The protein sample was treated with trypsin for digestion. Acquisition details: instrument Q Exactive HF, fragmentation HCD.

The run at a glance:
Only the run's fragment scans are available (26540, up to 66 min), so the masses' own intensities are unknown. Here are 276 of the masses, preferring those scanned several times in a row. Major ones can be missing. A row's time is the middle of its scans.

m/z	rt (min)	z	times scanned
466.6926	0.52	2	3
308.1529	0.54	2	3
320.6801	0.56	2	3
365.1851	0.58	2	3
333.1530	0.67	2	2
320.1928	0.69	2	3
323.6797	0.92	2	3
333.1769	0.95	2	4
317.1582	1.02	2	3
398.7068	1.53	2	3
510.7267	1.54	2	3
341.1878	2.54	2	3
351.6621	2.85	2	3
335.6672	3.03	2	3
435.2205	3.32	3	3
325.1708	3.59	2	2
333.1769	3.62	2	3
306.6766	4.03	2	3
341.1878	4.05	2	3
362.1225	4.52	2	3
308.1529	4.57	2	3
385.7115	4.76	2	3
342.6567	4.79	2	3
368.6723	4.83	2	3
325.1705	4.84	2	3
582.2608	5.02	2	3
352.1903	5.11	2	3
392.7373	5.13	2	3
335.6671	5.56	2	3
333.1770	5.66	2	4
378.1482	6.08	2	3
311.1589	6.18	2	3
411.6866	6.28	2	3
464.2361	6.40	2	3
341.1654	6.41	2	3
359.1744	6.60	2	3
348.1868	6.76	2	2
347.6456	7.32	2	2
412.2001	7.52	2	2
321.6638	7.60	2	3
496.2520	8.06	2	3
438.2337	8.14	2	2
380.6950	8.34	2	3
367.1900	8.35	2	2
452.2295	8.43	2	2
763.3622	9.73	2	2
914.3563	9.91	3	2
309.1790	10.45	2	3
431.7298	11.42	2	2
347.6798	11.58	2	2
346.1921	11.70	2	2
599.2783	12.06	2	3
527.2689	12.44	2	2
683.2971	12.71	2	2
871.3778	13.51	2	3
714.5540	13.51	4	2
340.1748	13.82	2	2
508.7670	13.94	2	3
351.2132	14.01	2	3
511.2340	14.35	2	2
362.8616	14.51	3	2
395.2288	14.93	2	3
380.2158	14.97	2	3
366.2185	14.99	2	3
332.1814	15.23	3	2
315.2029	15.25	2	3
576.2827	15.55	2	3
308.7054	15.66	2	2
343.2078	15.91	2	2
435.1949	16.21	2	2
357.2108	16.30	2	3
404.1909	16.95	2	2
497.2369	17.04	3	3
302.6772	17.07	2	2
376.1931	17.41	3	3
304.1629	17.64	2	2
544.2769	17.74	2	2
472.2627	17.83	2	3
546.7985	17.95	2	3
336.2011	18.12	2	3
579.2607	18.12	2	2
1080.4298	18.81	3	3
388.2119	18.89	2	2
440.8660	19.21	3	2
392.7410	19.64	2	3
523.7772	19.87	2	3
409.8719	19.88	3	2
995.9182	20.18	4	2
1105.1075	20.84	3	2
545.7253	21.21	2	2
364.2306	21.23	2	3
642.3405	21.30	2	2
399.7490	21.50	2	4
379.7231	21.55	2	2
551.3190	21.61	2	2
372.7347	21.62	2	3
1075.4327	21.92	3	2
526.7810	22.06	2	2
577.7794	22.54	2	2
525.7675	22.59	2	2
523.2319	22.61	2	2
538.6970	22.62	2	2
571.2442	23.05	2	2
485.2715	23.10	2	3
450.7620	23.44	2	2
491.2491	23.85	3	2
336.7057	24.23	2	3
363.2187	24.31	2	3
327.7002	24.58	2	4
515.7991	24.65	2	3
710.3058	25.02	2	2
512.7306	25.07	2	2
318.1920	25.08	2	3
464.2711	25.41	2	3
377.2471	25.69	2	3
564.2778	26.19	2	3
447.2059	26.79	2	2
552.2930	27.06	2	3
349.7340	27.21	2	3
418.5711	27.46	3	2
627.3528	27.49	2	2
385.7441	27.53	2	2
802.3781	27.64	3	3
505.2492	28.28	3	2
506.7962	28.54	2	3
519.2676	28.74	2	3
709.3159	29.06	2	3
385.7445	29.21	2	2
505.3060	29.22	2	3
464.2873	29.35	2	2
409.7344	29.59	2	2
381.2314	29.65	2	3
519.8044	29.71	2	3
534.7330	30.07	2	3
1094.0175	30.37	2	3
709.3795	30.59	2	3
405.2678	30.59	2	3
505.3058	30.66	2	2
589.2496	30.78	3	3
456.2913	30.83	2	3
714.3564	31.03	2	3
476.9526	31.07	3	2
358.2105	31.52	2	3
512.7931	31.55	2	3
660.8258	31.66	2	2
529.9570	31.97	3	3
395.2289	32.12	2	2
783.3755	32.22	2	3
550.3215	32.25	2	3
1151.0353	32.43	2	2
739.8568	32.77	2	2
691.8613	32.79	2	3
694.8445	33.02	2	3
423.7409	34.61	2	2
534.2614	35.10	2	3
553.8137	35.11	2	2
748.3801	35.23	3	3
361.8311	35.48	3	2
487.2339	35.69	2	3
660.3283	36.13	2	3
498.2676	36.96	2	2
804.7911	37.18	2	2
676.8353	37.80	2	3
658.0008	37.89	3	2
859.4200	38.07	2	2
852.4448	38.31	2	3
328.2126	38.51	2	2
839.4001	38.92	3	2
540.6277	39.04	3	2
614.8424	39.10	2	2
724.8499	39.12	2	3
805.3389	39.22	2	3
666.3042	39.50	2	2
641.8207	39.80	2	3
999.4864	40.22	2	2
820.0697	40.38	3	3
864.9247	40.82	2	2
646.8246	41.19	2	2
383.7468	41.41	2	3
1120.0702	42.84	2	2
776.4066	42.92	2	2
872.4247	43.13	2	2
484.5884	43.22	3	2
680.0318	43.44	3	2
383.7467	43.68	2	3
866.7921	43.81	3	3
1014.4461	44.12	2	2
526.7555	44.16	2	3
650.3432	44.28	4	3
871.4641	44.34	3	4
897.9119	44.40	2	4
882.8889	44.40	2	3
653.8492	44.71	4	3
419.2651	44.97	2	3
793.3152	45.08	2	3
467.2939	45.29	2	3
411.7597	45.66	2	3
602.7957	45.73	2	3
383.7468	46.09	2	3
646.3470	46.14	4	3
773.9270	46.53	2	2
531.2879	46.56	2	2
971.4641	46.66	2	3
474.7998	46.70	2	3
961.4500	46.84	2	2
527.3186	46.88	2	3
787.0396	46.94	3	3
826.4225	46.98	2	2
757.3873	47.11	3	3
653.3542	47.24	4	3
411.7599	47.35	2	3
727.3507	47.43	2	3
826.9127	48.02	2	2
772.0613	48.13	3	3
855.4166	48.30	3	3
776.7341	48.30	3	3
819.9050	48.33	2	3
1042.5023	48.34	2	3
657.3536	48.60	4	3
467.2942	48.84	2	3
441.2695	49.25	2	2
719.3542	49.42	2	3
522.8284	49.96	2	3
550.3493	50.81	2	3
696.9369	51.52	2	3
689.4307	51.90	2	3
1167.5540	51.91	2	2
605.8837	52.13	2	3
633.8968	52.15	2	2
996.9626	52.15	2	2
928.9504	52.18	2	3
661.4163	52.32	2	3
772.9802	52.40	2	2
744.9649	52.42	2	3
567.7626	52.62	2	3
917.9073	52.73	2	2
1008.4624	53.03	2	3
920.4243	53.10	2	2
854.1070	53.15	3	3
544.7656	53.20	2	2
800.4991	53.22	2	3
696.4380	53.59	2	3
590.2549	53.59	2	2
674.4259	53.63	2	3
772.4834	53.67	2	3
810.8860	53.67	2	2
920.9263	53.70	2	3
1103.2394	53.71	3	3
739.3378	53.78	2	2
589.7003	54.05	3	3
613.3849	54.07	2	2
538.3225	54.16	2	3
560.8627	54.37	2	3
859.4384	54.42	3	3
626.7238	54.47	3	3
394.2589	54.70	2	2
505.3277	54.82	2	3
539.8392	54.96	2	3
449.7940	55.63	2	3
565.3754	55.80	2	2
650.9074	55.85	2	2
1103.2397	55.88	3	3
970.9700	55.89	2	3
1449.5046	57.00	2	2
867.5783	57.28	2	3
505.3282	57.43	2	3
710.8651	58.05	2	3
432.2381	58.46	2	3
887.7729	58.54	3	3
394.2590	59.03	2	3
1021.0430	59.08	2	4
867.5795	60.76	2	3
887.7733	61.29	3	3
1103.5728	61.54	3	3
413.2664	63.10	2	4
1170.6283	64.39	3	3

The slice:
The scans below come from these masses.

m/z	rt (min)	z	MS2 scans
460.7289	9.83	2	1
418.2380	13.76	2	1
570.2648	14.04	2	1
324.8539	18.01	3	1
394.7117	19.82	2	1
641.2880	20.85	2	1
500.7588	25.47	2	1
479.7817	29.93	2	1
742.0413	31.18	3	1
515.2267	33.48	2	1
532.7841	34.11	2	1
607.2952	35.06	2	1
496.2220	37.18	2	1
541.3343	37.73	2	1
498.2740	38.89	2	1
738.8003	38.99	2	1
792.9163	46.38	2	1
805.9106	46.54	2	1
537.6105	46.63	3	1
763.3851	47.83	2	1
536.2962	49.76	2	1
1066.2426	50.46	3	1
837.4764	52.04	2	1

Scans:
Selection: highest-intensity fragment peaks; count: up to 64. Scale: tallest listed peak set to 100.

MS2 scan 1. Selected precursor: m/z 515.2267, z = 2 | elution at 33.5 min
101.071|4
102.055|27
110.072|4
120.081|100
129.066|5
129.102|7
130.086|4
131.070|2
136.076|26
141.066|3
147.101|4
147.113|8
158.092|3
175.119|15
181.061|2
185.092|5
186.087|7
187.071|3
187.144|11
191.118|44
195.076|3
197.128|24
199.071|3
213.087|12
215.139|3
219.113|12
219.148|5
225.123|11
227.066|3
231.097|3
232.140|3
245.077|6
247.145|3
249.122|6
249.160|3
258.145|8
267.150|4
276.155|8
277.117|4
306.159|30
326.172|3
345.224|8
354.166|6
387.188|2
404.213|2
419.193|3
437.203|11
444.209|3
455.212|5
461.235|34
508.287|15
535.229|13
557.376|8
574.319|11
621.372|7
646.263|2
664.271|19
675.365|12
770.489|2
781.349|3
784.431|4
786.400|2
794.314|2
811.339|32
Identified fragments: 102.055 [E immonium] | 120.081 [F immonium] | 158.092 [y1-NH3] | 175.119 [y1] | 191.118 [a2] | 219.113 [b2] | 249.122 [int. FE-CO] | 277.117 [int. FE] | 306.159 [y2] | 535.229 [y4] | 646.263 [y5-H2O] | 664.271 [y5] | 794.314 [y6-NH3] | 811.339 [y6]
Call: AFFENDMR
Confidence in the match: firm

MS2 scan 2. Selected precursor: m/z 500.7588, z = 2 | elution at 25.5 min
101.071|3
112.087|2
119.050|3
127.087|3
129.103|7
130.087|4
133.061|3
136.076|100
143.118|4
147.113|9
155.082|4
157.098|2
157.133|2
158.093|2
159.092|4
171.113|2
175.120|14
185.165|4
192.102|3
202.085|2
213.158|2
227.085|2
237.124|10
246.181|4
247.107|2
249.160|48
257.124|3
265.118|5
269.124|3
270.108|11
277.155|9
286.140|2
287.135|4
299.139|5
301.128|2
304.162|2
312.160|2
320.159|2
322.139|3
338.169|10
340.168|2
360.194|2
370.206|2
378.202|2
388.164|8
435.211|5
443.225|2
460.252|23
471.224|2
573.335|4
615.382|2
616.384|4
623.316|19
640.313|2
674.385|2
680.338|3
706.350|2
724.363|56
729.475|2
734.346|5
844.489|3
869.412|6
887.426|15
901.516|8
Identified fragments: 112.087 [R-NH3 immonium] | 129.103 [int. GV-CO] | 136.076 [Y immonium] | 157.098 [int. GV] | 158.093 [y1-NH3] | 175.120 [y1] | 237.124 [int. YT-CO] | 247.107 [int. YT-H2O] | 249.160 [a2] | 265.118 [int. YT] | 277.155 [b2] | 286.140 [int. GVE] | 287.135 [y2-NH3] | 304.162 [y2] | 312.160 [y5 2+] | 320.159 [int. YGV] | 322.139 [int. TYG] | 360.194 [b3-H2O] | 378.202 [b3] | 435.211 [y7-H2O 2+] | 443.225 [y4-NH3] | 460.252 [y4] | 623.316 [y5] | 706.350 [y6-H2O] | 724.363 [y6] | 869.412 [y7-H2O] | 887.426 [y7]
Call: LYTYGVER
Confidence in the match: firm

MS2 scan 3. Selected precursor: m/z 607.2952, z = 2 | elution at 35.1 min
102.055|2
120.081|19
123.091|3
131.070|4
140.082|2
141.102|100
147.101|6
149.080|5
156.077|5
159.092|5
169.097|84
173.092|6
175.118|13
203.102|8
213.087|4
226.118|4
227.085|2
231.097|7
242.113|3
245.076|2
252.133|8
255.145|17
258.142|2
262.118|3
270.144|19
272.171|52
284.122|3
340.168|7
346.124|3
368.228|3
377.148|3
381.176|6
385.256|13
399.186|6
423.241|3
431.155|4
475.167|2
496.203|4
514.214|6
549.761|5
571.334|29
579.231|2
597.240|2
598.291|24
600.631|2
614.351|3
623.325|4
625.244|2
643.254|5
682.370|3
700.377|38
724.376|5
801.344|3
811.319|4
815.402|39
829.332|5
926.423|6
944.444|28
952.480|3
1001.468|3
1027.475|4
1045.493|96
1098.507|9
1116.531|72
Identified fragments: 102.055 [E immonium] | 141.102 [a2] | 159.092 [W immonium] | 169.097 [b2] | 173.092 [int. AT] | 175.118 [y1] | 203.102 [int. TE-CO] | 213.087 [int. TE-H2O] | 231.097 [int. TE] | 245.076 [int. ED] | 252.133 [b3-H2O] | 255.145 [y2-NH3] | 270.144 [b3] | 272.171 [y2] | 346.124 [int. TED] | 368.228 [y3-NH3] | 381.176 [b4-H2O] | 385.256 [y3] | 399.186 [b4] | 431.155 [int. DEW] | 475.167 [int. TEDE] | 496.203 [b5-H2O] | 514.214 [b5] | 549.761 [y9-H2O 2+] | 571.334 [y4] | 598.291 [precursor-H2O 2+] | 625.244 [b6-H2O] | 643.254 [b6] | 682.370 [y5-H2O] | 700.377 [y5] | 801.344 [a7] | 811.319 [b7-H2O] | 815.402 [y6] | 829.332 [b7] | 944.444 [y7] | 1027.475 [y8-H2O] | 1045.493 [y8] | 1116.531 [y9]
Call: PATEDEWIPR
Confidence in the match: firm

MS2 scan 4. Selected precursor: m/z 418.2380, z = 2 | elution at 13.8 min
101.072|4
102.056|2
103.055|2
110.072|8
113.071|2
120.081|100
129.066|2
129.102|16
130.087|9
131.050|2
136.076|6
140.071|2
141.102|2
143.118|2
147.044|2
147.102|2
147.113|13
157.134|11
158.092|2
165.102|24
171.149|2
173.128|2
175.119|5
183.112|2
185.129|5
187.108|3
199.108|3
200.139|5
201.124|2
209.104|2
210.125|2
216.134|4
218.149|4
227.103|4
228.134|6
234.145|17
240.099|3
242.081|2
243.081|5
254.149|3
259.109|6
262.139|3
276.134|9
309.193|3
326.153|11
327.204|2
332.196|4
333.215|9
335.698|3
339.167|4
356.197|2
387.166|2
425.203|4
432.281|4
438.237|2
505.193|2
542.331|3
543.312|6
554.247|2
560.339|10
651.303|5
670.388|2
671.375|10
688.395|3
Identified fragments: 101.072 [Q immonium] | 120.081 [F immonium] | 129.102 [y1-H2O] | 130.087 [y1-NH3] | 147.113 [y1] | 187.108 [int. VS] | 200.139 [int. QV-CO] | 216.134 [y2-H2O] | 228.134 [int. QV] | 234.145 [y2] | 259.109 [b2-NH3] | 276.134 [b2] | 327.204 [int. QVV] | 333.215 [y3] | 335.698 [y6-H2O 2+] | 387.166 [b3-NH3] | 432.281 [y4] | 542.331 [y5-H2O] | 543.312 [y5-NH3] | 560.339 [y5] | 670.388 [y6-H2O] | 671.375 [y6-NH3] | 688.395 [y6]
Call: FQQVVSK
Confidence in the match: firm

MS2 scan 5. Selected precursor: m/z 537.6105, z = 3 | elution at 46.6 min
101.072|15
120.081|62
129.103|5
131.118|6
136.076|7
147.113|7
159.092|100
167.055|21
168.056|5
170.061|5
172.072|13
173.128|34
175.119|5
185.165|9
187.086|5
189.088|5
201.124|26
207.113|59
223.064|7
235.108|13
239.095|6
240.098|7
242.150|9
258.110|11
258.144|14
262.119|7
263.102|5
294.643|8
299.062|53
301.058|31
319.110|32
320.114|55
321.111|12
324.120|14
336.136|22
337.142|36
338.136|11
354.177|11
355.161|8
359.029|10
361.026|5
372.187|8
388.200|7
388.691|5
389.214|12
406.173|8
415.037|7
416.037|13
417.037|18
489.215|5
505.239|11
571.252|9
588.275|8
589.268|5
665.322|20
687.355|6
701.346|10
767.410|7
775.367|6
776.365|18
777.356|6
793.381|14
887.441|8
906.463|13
Identified fragments: 101.072 [Q immonium] | 120.081 [F immonium] | 129.103 [y1-H2O] | 147.113 [y1] | 207.113 [a2] | 235.108 [b2] | 258.144 [y2-NH3] | 372.187 [y3-NH3] | 389.214 [y3] | 406.173 [b4] | 505.239 [b5] | 588.275 [b6-H2O] | 665.322 [y5] | 775.367 [y6-H2O] | 793.381 [y6] | 906.463 [y7]
Call: SFGNVTVLQEFNQK
Confidence in the match: firm

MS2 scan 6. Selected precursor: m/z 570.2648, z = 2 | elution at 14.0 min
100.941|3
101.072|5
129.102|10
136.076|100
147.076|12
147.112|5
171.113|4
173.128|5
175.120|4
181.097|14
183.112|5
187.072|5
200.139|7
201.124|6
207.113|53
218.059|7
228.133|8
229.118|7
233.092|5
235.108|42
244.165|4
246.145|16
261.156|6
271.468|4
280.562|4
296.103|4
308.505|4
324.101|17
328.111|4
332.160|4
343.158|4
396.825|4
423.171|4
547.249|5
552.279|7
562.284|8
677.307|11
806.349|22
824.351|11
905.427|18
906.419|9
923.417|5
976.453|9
Identified fragments: 129.102 [y1-H2O] | 136.076 [Y immonium] | 147.112 [y1] | 171.113 [int. AV] | 201.124 [int. VE-CO] | 207.113 [a2] | 229.118 [int. VE] | 235.108 [b2] | 261.156 [y2] | 562.284 [y5] | 677.307 [y6] | 806.349 [y7] | 905.427 [y8] | 976.453 [y9]
Call: YAVEDTEANK
Confidence in the match: firm

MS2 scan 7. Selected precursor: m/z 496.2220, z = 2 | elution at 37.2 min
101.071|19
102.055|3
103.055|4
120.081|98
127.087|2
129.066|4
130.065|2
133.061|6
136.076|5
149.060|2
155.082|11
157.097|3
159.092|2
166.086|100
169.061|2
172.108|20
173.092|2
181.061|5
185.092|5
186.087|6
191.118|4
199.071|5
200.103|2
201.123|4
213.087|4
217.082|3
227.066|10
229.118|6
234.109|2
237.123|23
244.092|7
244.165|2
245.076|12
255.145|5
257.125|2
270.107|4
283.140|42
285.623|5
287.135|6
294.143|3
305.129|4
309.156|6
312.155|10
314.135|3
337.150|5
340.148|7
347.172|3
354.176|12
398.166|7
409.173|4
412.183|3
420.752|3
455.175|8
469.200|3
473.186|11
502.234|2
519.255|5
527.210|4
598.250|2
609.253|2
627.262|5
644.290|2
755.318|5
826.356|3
Identified fragments: 101.071 [Q immonium] | 102.055 [a1] | 120.081 [F immonium] | 127.087 [int. PG-CO] | 155.082 [int. PG] | 166.086 [y1] | 172.108 [int. QA-CO] | 185.092 [int. DP-CO] | 186.087 [int. GQ] | 200.103 [int. QA] | 201.123 [int. DI-CO] | 213.087 [int. DP] | 217.082 [a2] | 227.066 [b2-H2O] | 229.118 [int. DI] | 237.123 [y2] | 245.076 [b2] | 257.125 [int. GQA] | 270.107 [int. DPG] | 283.140 [int. PGQ] | 340.148 [b3-H2O] | 347.172 [y3-H2O] | 354.176 [int. PGQA] | 398.166 [int. DPGQ] | 455.175 [b4-H2O] | 473.186 [b4] | 502.234 [y5-NH3] | 519.255 [y5] | 609.253 [b6-H2O] | 627.262 [b6] | 755.318 [b7] | 826.356 [b8]
Call: EDIDPGQAF
Confidence in the match: firm

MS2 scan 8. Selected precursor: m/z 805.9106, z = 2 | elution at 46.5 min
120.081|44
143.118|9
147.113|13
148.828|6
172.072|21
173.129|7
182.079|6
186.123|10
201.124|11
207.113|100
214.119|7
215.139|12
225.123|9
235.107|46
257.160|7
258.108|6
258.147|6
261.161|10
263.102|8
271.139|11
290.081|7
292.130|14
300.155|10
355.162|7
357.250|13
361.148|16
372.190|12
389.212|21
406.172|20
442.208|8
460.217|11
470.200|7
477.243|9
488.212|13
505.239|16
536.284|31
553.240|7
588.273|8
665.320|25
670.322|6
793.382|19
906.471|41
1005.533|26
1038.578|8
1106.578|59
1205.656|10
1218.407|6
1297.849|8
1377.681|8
Same neutral mass as scan 5, at another charge and at about the same time. Recurring here: that scan's b2, b4, b5, y1, y3, y5, y6 and y7.
Identified fragments: 120.081 [F immonium] | 147.113 [y1] | 172.072 [int. GN] | 173.129 [int. VT-CO] | 186.123 [int. NV-CO] | 201.124 [int. VT] | 207.113 [a2] | 214.119 [int. NV] | 235.107 [b2] | 257.160 [y2-H2O] | 258.108 [int. QE] | 258.147 [y2-NH3] | 271.139 [int. GNV] | 292.130 [b3] | 372.190 [y3-NH3] | 389.212 [y3] | 406.172 [b4] | 477.243 [a5] | 488.212 [b5-NH3] | 505.239 [b5] | 536.284 [y4] | 588.273 [b6-H2O] | 665.320 [y5] | 793.382 [y6] | 906.471 [y7] | 1005.533 [y8] | 1106.578 [y9] | 1205.656 [y10]
Call: SFGNVTVLQEFNQK
Confidence in the match: firm

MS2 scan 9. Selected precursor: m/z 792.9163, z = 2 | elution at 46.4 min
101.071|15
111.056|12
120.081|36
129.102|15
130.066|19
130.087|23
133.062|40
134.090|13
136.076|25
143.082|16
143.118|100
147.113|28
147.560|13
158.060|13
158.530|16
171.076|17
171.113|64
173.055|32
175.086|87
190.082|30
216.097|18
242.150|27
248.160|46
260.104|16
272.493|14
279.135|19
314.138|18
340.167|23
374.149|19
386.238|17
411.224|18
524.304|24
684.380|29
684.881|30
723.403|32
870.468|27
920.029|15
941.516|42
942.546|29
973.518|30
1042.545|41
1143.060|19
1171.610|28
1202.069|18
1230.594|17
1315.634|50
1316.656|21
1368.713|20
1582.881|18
Identified fragments: 101.071 [Q immonium] | 120.081 [F immonium] | 129.102 [y1-H2O] | 130.087 [y1-NH3] | 136.076 [Y immonium] | 143.118 [a2] | 147.113 [y1] | 171.113 [b2] | 242.150 [int. QL] | 248.160 [y2] | 411.224 [y3] | 524.304 [y4] | 723.403 [y6] | 870.468 [y7] | 941.516 [y8] | 1042.545 [y9] | 1171.610 [y10] | 1315.634 [y12]
Call: GIVGSETAFAQLYTK
Confidence in the match: firm

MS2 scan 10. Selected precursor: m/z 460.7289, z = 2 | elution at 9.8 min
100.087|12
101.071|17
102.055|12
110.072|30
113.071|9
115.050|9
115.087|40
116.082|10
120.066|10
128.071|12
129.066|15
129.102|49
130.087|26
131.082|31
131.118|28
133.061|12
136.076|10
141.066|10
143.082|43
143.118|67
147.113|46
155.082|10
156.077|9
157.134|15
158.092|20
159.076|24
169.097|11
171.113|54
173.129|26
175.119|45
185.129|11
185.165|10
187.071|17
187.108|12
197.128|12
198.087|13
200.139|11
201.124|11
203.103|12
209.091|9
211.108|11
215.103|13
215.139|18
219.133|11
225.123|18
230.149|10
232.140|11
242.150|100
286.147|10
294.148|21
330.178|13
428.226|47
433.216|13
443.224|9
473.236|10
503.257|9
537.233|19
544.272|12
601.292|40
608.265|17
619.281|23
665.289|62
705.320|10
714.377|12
Identified fragments: 102.055 [E immonium] | 115.087 [a2] | 129.102 [y1-H2O] | 130.087 [y1-NH3] | 143.082 [b2] | 147.113 [y1] | 230.149 [y2-CH4SO] | 242.150 [int. ALG] | 294.148 [y2] | 473.236 [y5-CH4SO] | 537.233 [y5] | 544.272 [y6-CH4SO] | 601.292 [y7-CH4SO] | 608.265 [y6] | 665.289 [y7] | 714.377 [y8-CH4SO]
Call: AALGAGGEM[Oxidation]K
Confidence in the match: firm

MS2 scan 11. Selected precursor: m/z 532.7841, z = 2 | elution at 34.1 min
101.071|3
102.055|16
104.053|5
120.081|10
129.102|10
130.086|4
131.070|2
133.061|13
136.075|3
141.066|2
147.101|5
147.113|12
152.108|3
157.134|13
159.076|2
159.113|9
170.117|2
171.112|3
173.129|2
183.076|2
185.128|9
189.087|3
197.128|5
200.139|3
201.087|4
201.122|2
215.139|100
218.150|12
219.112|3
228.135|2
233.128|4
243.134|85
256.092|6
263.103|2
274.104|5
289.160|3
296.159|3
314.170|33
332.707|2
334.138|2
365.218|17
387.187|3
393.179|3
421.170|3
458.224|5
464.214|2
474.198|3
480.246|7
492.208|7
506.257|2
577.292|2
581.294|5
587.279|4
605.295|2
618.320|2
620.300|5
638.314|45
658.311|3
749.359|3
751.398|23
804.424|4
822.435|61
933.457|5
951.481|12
Identified fragments: 102.055 [E immonium] | 120.081 [F immonium] | 129.102 [y1-H2O] | 130.086 [y1-NH3] | 141.066 [int. GT-H2O] | 147.113 [y1] | 157.134 [int. AL-CO] | 159.076 [int. GT] | 171.112 [int. LG] | 183.076 [int. EA-H2O] | 185.128 [int. AL] | 200.139 [y2-H2O] | 201.087 [int. EA] | 201.122 [y2-NH3] | 215.139 [a2] | 218.150 [y2] | 219.112 [int. FA] | 243.134 [b2] | 256.092 [int. GTD-H2O] | 263.103 [int. DF] | 274.104 [int. GTD] | 296.159 [b3-H2O] | 314.170 [b3] | 334.138 [int. DFA] | 365.218 [y3] | 387.187 [int. LGTD] | 421.170 [int. GTDF] | 480.246 [y4] | 581.294 [y5] | 620.300 [y6-H2O] | 638.314 [y6] | 751.398 [y7] | 804.424 [y8-H2O] | 822.435 [y8] | 951.481 [y9]
Call: LEALGTDFAK
Confidence in the match: firm

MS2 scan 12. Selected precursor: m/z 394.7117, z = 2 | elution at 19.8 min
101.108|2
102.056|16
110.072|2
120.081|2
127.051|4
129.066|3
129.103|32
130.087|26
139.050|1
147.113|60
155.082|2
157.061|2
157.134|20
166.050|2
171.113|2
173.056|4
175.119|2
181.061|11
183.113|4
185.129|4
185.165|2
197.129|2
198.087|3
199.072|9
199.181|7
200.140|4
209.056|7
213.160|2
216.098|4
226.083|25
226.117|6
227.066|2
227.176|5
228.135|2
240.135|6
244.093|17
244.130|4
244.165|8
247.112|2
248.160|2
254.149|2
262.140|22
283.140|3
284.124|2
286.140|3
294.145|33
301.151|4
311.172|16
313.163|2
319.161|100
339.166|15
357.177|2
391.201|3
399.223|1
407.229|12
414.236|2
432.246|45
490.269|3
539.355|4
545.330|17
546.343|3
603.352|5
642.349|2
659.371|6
Identified fragments: 101.108 [K immonium] | 102.056 [a1] | 129.103 [y1-H2O] | 130.087 [y1-NH3] | 147.113 [y1] | 171.113 [int. LG] | 173.056 [int. GD] | 199.181 [int. LL-CO] | 200.140 [int. NL-CO] | 216.098 [a2] | 226.083 [b2-H2O] | 227.066 [b2-NH3] | 227.176 [int. LL] | 228.135 [int. NL] | 244.093 [b2] | 244.130 [y2-H2O] | 262.140 [y2] | 286.140 [int. LGD] | 301.151 [y3-H2O] | 319.161 [y3] | 339.166 [b3-H2O] | 357.177 [b3] | 399.223 [int. LLGD] | 414.236 [y4-H2O] | 432.246 [y4] | 545.330 [y5] | 642.349 [y6-NH3] | 659.371 [y6]
Call: ENLLGDK
Confidence in the match: firm

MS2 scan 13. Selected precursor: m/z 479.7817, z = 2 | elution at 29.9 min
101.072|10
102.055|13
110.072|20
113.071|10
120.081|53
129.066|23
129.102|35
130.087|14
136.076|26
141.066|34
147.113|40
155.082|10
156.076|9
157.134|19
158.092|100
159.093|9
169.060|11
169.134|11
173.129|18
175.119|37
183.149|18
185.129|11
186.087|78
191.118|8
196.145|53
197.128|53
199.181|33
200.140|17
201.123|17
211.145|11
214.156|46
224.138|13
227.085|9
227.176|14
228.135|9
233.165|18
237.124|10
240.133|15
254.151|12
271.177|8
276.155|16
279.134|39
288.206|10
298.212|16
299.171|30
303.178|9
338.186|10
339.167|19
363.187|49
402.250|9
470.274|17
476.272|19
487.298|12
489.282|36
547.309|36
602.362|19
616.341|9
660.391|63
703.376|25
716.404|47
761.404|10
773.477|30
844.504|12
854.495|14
Identified fragments: 102.055 [E immonium] | 129.102 [y1-H2O] | 130.087 [y1-NH3] | 147.113 [y1] | 158.092 [a2] | 169.060 [b2-NH3] | 186.087 [b2] | 271.177 [a3] | 276.155 [y2] | 298.212 [int. AIL] | 299.171 [b3] | 363.187 [y3] | 476.272 [y4] | 547.309 [y5] | 660.391 [y6] | 773.477 [y7]
Call: NAILAISEK
Confidence in the match: firm

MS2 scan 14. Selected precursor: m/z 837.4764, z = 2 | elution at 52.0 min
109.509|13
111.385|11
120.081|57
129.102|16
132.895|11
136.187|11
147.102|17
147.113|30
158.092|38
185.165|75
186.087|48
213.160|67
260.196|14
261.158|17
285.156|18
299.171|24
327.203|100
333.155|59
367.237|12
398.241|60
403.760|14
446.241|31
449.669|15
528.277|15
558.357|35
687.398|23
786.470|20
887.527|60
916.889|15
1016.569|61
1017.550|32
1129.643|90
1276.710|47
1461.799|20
Identified fragments: 120.081 [F immonium] | 129.102 [y1-H2O] | 147.113 [y1] | 158.092 [int. NA-CO] | 185.165 [a2] | 186.087 [int. NA] | 213.160 [b2] | 260.196 [y2] | 261.158 [int. FL] | 285.156 [int. VNA] | 299.171 [int. NAL] | 327.203 [b3] | 333.155 [int. NAF] | 398.241 [b4] | 446.241 [int. NAFL] | 528.277 [b5-NH3] | 558.357 [y5] | 687.398 [y6] | 786.470 [y7] | 887.527 [y8] | 1016.569 [y9] | 1129.643 [y10] | 1276.710 [y11] | 1461.799 [y13]
Call: LVNAFLETVENALLK
Confidence in the match: firm

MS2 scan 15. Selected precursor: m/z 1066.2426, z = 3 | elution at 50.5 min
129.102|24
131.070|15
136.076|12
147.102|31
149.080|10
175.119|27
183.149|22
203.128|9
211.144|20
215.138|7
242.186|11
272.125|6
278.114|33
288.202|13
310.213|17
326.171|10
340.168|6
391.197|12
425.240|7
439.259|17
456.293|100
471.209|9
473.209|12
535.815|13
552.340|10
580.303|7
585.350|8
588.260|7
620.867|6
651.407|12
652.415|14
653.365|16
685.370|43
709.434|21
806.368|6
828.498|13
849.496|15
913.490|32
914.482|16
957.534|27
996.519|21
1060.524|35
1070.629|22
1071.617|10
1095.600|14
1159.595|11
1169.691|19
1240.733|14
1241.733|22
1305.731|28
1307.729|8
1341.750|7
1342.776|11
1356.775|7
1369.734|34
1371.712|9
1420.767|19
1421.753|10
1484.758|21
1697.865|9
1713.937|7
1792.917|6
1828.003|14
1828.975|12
Identified fragments: 136.076 [Y immonium] | 175.119 [y1] | 183.149 [int. PL-CO] | 211.144 [int. PL] | 242.186 [int. LK] | 272.125 [int. GVD] | 278.114 [b2] | 288.202 [y2] | 310.213 [int. PLV] | 326.171 [int. DPL] | 391.197 [b3] | 425.240 [int. VDPL] | 456.293 [y4] | 535.815 [b9 2+] | 552.340 [int. PLVEI] | 580.303 [y11 2+] | 585.350 [b10 2+] | 620.867 [b11 2+] | 651.407 [int. PLVEIV] | 652.415 [y6] | 685.370 [y13 2+] | 709.434 [y7] | 828.498 [b7] | 849.496 [y9-CH4SO] | 913.490 [y9] | 957.534 [b8] | 1060.524 [y10] | 1070.629 [b9] | 1095.600 [y11-CH4SO] | 1159.595 [y11] | 1169.691 [b10] | 1240.733 [b11] | 1305.731 [y13-CH4SO] | 1369.734 [y13] | 1420.767 [y14-CH4SO] | 1484.758 [y14] | 1697.865 [y17]
Call: YNLKPLVEIVATGTGGVDPLVM[Oxidation]GM[Oxidation]GPVPAIR
Confidence in the match: firm

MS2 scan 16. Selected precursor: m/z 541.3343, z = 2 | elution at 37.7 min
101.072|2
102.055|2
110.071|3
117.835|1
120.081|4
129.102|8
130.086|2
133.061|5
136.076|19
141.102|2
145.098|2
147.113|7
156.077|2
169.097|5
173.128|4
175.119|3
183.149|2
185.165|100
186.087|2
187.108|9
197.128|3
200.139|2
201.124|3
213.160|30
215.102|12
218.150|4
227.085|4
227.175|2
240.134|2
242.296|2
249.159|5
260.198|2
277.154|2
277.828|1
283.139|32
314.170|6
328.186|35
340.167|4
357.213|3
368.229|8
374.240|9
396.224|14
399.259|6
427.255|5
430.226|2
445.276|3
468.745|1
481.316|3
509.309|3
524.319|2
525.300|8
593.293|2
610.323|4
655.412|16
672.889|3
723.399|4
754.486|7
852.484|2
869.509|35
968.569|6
Identified fragments: 129.102 [y1-H2O] | 130.086 [y1-NH3] | 141.102 [int. PA-CO] | 147.113 [y1] | 169.097 [int. PA] | 185.165 [a2] | 186.087 [int. AN] | 187.108 [int. VD-CO] | 213.160 [b2] | 215.102 [int. VD] | 260.198 [y2] | 283.139 [int. PAN] | 314.170 [int. VDV] | 328.186 [b3] | 357.213 [y3-NH3] | 374.240 [y3] | 396.224 [int. IPAN] | 399.259 [a4] | 427.255 [b4] | 445.276 [y4] | 525.300 [y5-NH3] | 655.412 [y6] | 754.486 [y7] | 852.484 [y8-NH3] | 869.509 [y8] | 968.569 [y9]
Call: IVDVIPANIK
Confidence in the match: firm

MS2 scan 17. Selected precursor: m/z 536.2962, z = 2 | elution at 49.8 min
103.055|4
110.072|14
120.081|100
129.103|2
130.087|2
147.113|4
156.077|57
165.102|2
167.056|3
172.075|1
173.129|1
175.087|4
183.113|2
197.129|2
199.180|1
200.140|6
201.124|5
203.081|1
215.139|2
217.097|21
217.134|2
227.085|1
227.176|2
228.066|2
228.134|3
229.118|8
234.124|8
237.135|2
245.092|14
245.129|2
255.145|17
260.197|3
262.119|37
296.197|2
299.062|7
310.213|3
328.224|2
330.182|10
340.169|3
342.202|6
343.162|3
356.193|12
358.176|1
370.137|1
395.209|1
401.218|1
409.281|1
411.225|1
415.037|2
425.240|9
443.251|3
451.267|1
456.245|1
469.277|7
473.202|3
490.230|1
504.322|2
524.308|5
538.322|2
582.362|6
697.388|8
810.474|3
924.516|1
Identified fragments: 110.072 [H immonium] | 120.081 [F immonium] | 156.077 [y1] | 173.129 [int. TV-CO] | 183.113 [int. TV-H2O] | 197.129 [int. LT-H2O] | 199.180 [int. IL-CO] | 200.140 [int. NI-CO] | 201.124 [int. TV] | 215.139 [int. LT] | 227.176 [int. IL] | 228.134 [int. NI] | 229.118 [int. ID] | 234.124 [a2] | 237.135 [y2-H2O] | 245.092 [b2-NH3] | 255.145 [y2] | 262.119 [b2] | 310.213 [int. ILT-H2O] | 328.224 [int. ILT] | 342.202 [int. IDI] | 343.162 [int. NID] | 356.193 [y3] | 358.176 [b3-NH3] | 443.251 [int. DILT] | 451.267 [y4-H2O] | 456.245 [int. NIDI] | 469.277 [y4] | 473.202 [b4-NH3] | 490.230 [b4] | 582.362 [y5] | 697.388 [y6] | 810.474 [y7] | 924.516 [y8]
Call: FNIDILTVH
Confidence in the match: firm

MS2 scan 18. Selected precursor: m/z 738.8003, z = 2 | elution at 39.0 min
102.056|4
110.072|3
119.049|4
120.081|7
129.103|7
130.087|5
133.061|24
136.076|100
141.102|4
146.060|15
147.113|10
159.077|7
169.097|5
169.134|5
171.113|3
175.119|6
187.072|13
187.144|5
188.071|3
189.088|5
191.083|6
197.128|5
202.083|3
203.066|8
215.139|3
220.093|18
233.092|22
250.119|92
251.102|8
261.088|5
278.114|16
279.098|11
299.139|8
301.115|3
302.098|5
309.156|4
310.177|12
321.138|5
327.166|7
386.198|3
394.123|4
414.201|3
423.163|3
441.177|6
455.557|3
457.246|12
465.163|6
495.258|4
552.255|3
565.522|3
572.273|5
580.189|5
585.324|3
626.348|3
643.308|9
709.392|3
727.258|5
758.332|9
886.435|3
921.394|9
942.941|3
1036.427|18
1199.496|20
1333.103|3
Identified fragments: 120.081 [F immonium] | 129.103 [y1-H2O] | 130.087 [y1-NH3] | 136.076 [Y immonium] | 147.113 [y1] | 159.077 [int. DA-CO] | 187.072 [int. DA] | 250.119 [a2] | 251.102 [int. YD-CO] | 261.088 [b2-NH3] | 278.114 [b2] | 279.098 [int. YD] | 302.098 [int. DAD] | 310.177 [y2] | 394.123 [int. DYD] | 423.163 [b3-H2O] | 441.177 [b3] | 457.246 [y3] | 465.163 [int. DYDA] | 572.273 [y4] | 643.308 [y5] | 758.332 [y6] | 921.394 [y7] | 1036.427 [y8] | 1199.496 [y9]
Call: NYYDYDADFYK
Confidence in the match: firm

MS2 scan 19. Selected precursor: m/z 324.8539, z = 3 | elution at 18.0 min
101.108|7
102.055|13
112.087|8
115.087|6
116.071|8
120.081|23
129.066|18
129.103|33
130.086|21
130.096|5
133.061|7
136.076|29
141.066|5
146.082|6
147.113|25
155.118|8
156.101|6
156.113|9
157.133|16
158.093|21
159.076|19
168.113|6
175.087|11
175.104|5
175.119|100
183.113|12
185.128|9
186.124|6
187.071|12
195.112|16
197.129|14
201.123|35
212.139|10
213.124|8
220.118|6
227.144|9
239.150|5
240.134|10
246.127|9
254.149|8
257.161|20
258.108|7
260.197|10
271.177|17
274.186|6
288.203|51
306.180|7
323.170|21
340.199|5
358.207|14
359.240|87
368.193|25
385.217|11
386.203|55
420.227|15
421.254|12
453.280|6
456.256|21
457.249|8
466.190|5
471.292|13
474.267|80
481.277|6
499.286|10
Identified fragments: 101.108 [a1] | 102.055 [E immonium] | 112.087 [R-NH3 immonium] | 120.081 [b3-H2O 2+] | 129.066 [int. GA] | 157.133 [int. AL-CO] | 158.093 [y1-NH3] | 159.076 [int. DA-CO] | 168.113 [b2-H2O] | 175.119 [y1] | 185.128 [int. AL] | 186.124 [b2] | 187.071 [int. DA] | 239.150 [b3-H2O] | 240.134 [b3-NH3] | 257.161 [b3] | 258.108 [int. GAE] | 271.177 [y2-NH3] | 288.203 [y2] | 358.207 [a4] | 359.240 [y3] | 368.193 [b4-H2O] | 385.217 [y7-H2O 2+] | 386.203 [b4] | 456.256 [y4-H2O] | 471.292 [a5] | 474.267 [y4] | 481.277 [b5-H2O] | 499.286 [b5]
Call: KGAEIDALR
Confidence in the match: firm

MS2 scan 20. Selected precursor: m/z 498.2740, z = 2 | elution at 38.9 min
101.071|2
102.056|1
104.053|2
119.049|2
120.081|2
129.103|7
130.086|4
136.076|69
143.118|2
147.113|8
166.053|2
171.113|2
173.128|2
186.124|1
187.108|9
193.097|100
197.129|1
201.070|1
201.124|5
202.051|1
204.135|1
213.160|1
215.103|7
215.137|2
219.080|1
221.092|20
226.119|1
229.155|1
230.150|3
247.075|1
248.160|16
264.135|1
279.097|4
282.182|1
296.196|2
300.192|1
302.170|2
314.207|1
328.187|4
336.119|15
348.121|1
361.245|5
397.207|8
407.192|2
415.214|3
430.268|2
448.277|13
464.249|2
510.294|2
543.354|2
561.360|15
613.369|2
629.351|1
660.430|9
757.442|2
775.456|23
Identified fragments: 129.103 [y1-H2O] | 130.086 [y1-NH3] | 136.076 [Y immonium] | 147.113 [y1] | 173.128 [int. LS-CO] | 187.108 [int. DV-CO] | 193.097 [a2] | 201.124 [int. LS] | 213.160 [int. VL] | 215.103 [int. DV] | 221.092 [b2] | 230.150 [y2-H2O] | 248.160 [y2] | 279.097 [int. YD] | 282.182 [int. VLS-H2O] | 296.196 [int. LSL-H2O] | 300.192 [int. VLS] | 302.170 [int. SLT] | 314.207 [int. LSL] | 328.187 [int. DVL] | 336.119 [b3] | 361.245 [y3] | 430.268 [y4-H2O] | 448.277 [y4] | 543.354 [y5-H2O] | 561.360 [y5] | 660.430 [y6] | 757.442 [y7-H2O] | 775.456 [y7]
Call: GYDVLSLTK
Confidence in the match: firm

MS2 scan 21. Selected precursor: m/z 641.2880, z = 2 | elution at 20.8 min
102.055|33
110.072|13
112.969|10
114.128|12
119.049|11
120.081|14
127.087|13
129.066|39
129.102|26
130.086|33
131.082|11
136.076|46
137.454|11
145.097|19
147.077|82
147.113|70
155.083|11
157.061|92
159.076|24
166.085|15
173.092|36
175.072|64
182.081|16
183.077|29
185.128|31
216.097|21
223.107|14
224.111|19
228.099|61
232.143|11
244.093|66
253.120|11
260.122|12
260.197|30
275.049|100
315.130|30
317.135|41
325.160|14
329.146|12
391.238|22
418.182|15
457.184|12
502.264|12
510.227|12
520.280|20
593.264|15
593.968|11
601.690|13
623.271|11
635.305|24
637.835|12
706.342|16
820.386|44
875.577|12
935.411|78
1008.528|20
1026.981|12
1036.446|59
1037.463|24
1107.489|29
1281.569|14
Identified fragments: 102.055 [E immonium] | 129.102 [y1-H2O] | 130.086 [y1-NH3] | 131.082 [int. SA-CO] | 145.097 [int. AT-CO] | 147.077 [a2] | 147.113 [y1] | 155.083 [int. AT-H2O] | 157.061 [b2-H2O] | 159.076 [int. SA] | 173.092 [int. AT] | 175.072 [b2] | 228.099 [b3-H2O] | 260.122 [int. SAT] | 260.197 [y2] | 329.146 [b4-H2O] | 391.238 [y3] | 502.264 [y4-H2O] | 510.227 [y9-NH3 2+] | 520.280 [y4] | 635.305 [y5] | 706.342 [y6] | 820.386 [y7] | 935.411 [y8] | 1107.489 [y10] | 1281.569 [precursor]
Call: SSATDNADEMIK
Confidence in the match: firm

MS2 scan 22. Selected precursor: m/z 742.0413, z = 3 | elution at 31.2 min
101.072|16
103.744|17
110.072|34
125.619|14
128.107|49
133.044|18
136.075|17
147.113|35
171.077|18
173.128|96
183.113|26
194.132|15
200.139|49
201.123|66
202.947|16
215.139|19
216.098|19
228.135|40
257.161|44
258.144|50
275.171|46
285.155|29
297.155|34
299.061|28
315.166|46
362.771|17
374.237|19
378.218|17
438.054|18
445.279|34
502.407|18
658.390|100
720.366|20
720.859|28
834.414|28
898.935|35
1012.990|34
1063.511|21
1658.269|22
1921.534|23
Identified fragments: 101.072 [Q immonium] | 110.072 [H immonium] | 147.113 [y1] | 173.128 [a2] | 183.113 [b2-H2O] | 200.139 [int. NI-CO] | 201.123 [b2] | 216.098 [int. TN] | 228.135 [int. NI] | 257.161 [y2-H2O] | 258.144 [y2-NH3] | 275.171 [y2] | 285.155 [int. GGVA] | 297.155 [b3-H2O] | 315.166 [b3] | 374.237 [y3] | 445.279 [y4] | 658.390 [y7] | 720.366 [y14 2+] | 834.414 [y16 2+] | 898.935 [y17 2+]
Call: VTNIEVEHADTDEIGGVAVQK
Confidence in the match: firm

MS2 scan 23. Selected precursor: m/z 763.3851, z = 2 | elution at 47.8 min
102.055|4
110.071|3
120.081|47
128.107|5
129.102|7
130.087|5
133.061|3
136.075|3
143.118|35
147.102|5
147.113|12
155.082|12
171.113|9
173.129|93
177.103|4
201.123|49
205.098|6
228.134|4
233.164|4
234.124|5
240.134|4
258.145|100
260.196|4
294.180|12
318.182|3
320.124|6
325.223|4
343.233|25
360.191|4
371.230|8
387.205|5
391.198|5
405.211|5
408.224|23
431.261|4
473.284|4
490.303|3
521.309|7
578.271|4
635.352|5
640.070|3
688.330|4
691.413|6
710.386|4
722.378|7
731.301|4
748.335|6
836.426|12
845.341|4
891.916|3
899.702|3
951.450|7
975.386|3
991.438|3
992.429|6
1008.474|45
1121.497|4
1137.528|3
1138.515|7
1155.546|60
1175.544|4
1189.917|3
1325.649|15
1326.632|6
Identified fragments: 120.081 [F immonium] | 129.102 [y1-H2O] | 130.087 [y1-NH3] | 143.118 [int. IG-CO] | 147.113 [y1] | 171.113 [int. IG] | 173.129 [a2] | 177.103 [int. FG-CO] | 201.123 [b2] | 205.098 [int. FG] | 228.134 [int. NI] | 240.134 [b3-H2O] | 258.145 [b3] | 294.180 [y2] | 318.182 [int. GIF] | 320.124 [int. FGD] | 343.233 [a4] | 371.230 [b4] | 391.198 [y3-NH3] | 408.224 [y3] | 521.309 [y4] | 578.271 [y10 2+] | 635.352 [y5] | 722.378 [y6] | 836.426 [y7] | 951.450 [y8] | 1008.474 [y9] | 1137.528 [y10-H2O] | 1138.515 [y10-NH3] | 1155.546 [y10] | 1325.649 [y12]
Call: SIGIFGDNSNINFK
Confidence in the match: firm

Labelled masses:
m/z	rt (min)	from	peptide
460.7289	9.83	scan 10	AALGAGGEM[Oxidation]K
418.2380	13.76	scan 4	FQQVVSK
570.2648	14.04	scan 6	YAVEDTEANK
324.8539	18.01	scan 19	KGAEIDALR
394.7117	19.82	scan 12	ENLLGDK
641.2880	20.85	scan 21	SSATDNADEMIK
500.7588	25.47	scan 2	LYTYGVER
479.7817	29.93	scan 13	NAILAISEK
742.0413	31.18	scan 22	VTNIEVEHADTDEIGGVAVQK
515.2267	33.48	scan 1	AFFENDMR
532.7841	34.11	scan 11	LEALGTDFAK
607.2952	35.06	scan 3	PATEDEWIPR
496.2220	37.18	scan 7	EDIDPGQAF
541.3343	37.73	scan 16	IVDVIPANIK
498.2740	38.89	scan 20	GYDVLSLTK
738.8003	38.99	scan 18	NYYDYDADFYK
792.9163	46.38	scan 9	GIVGSETAFAQLYTK
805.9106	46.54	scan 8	SFGNVTVLQEFNQK
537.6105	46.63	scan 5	SFGNVTVLQEFNQK
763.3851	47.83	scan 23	SIGIFGDNSNINFK
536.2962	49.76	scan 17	FNIDILTVH
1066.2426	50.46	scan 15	YNLKPLVEIVATGTGGVDPLVM[Oxidation]GM[Oxidation]GPVPAIR
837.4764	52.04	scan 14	LVNAFLETVENALLK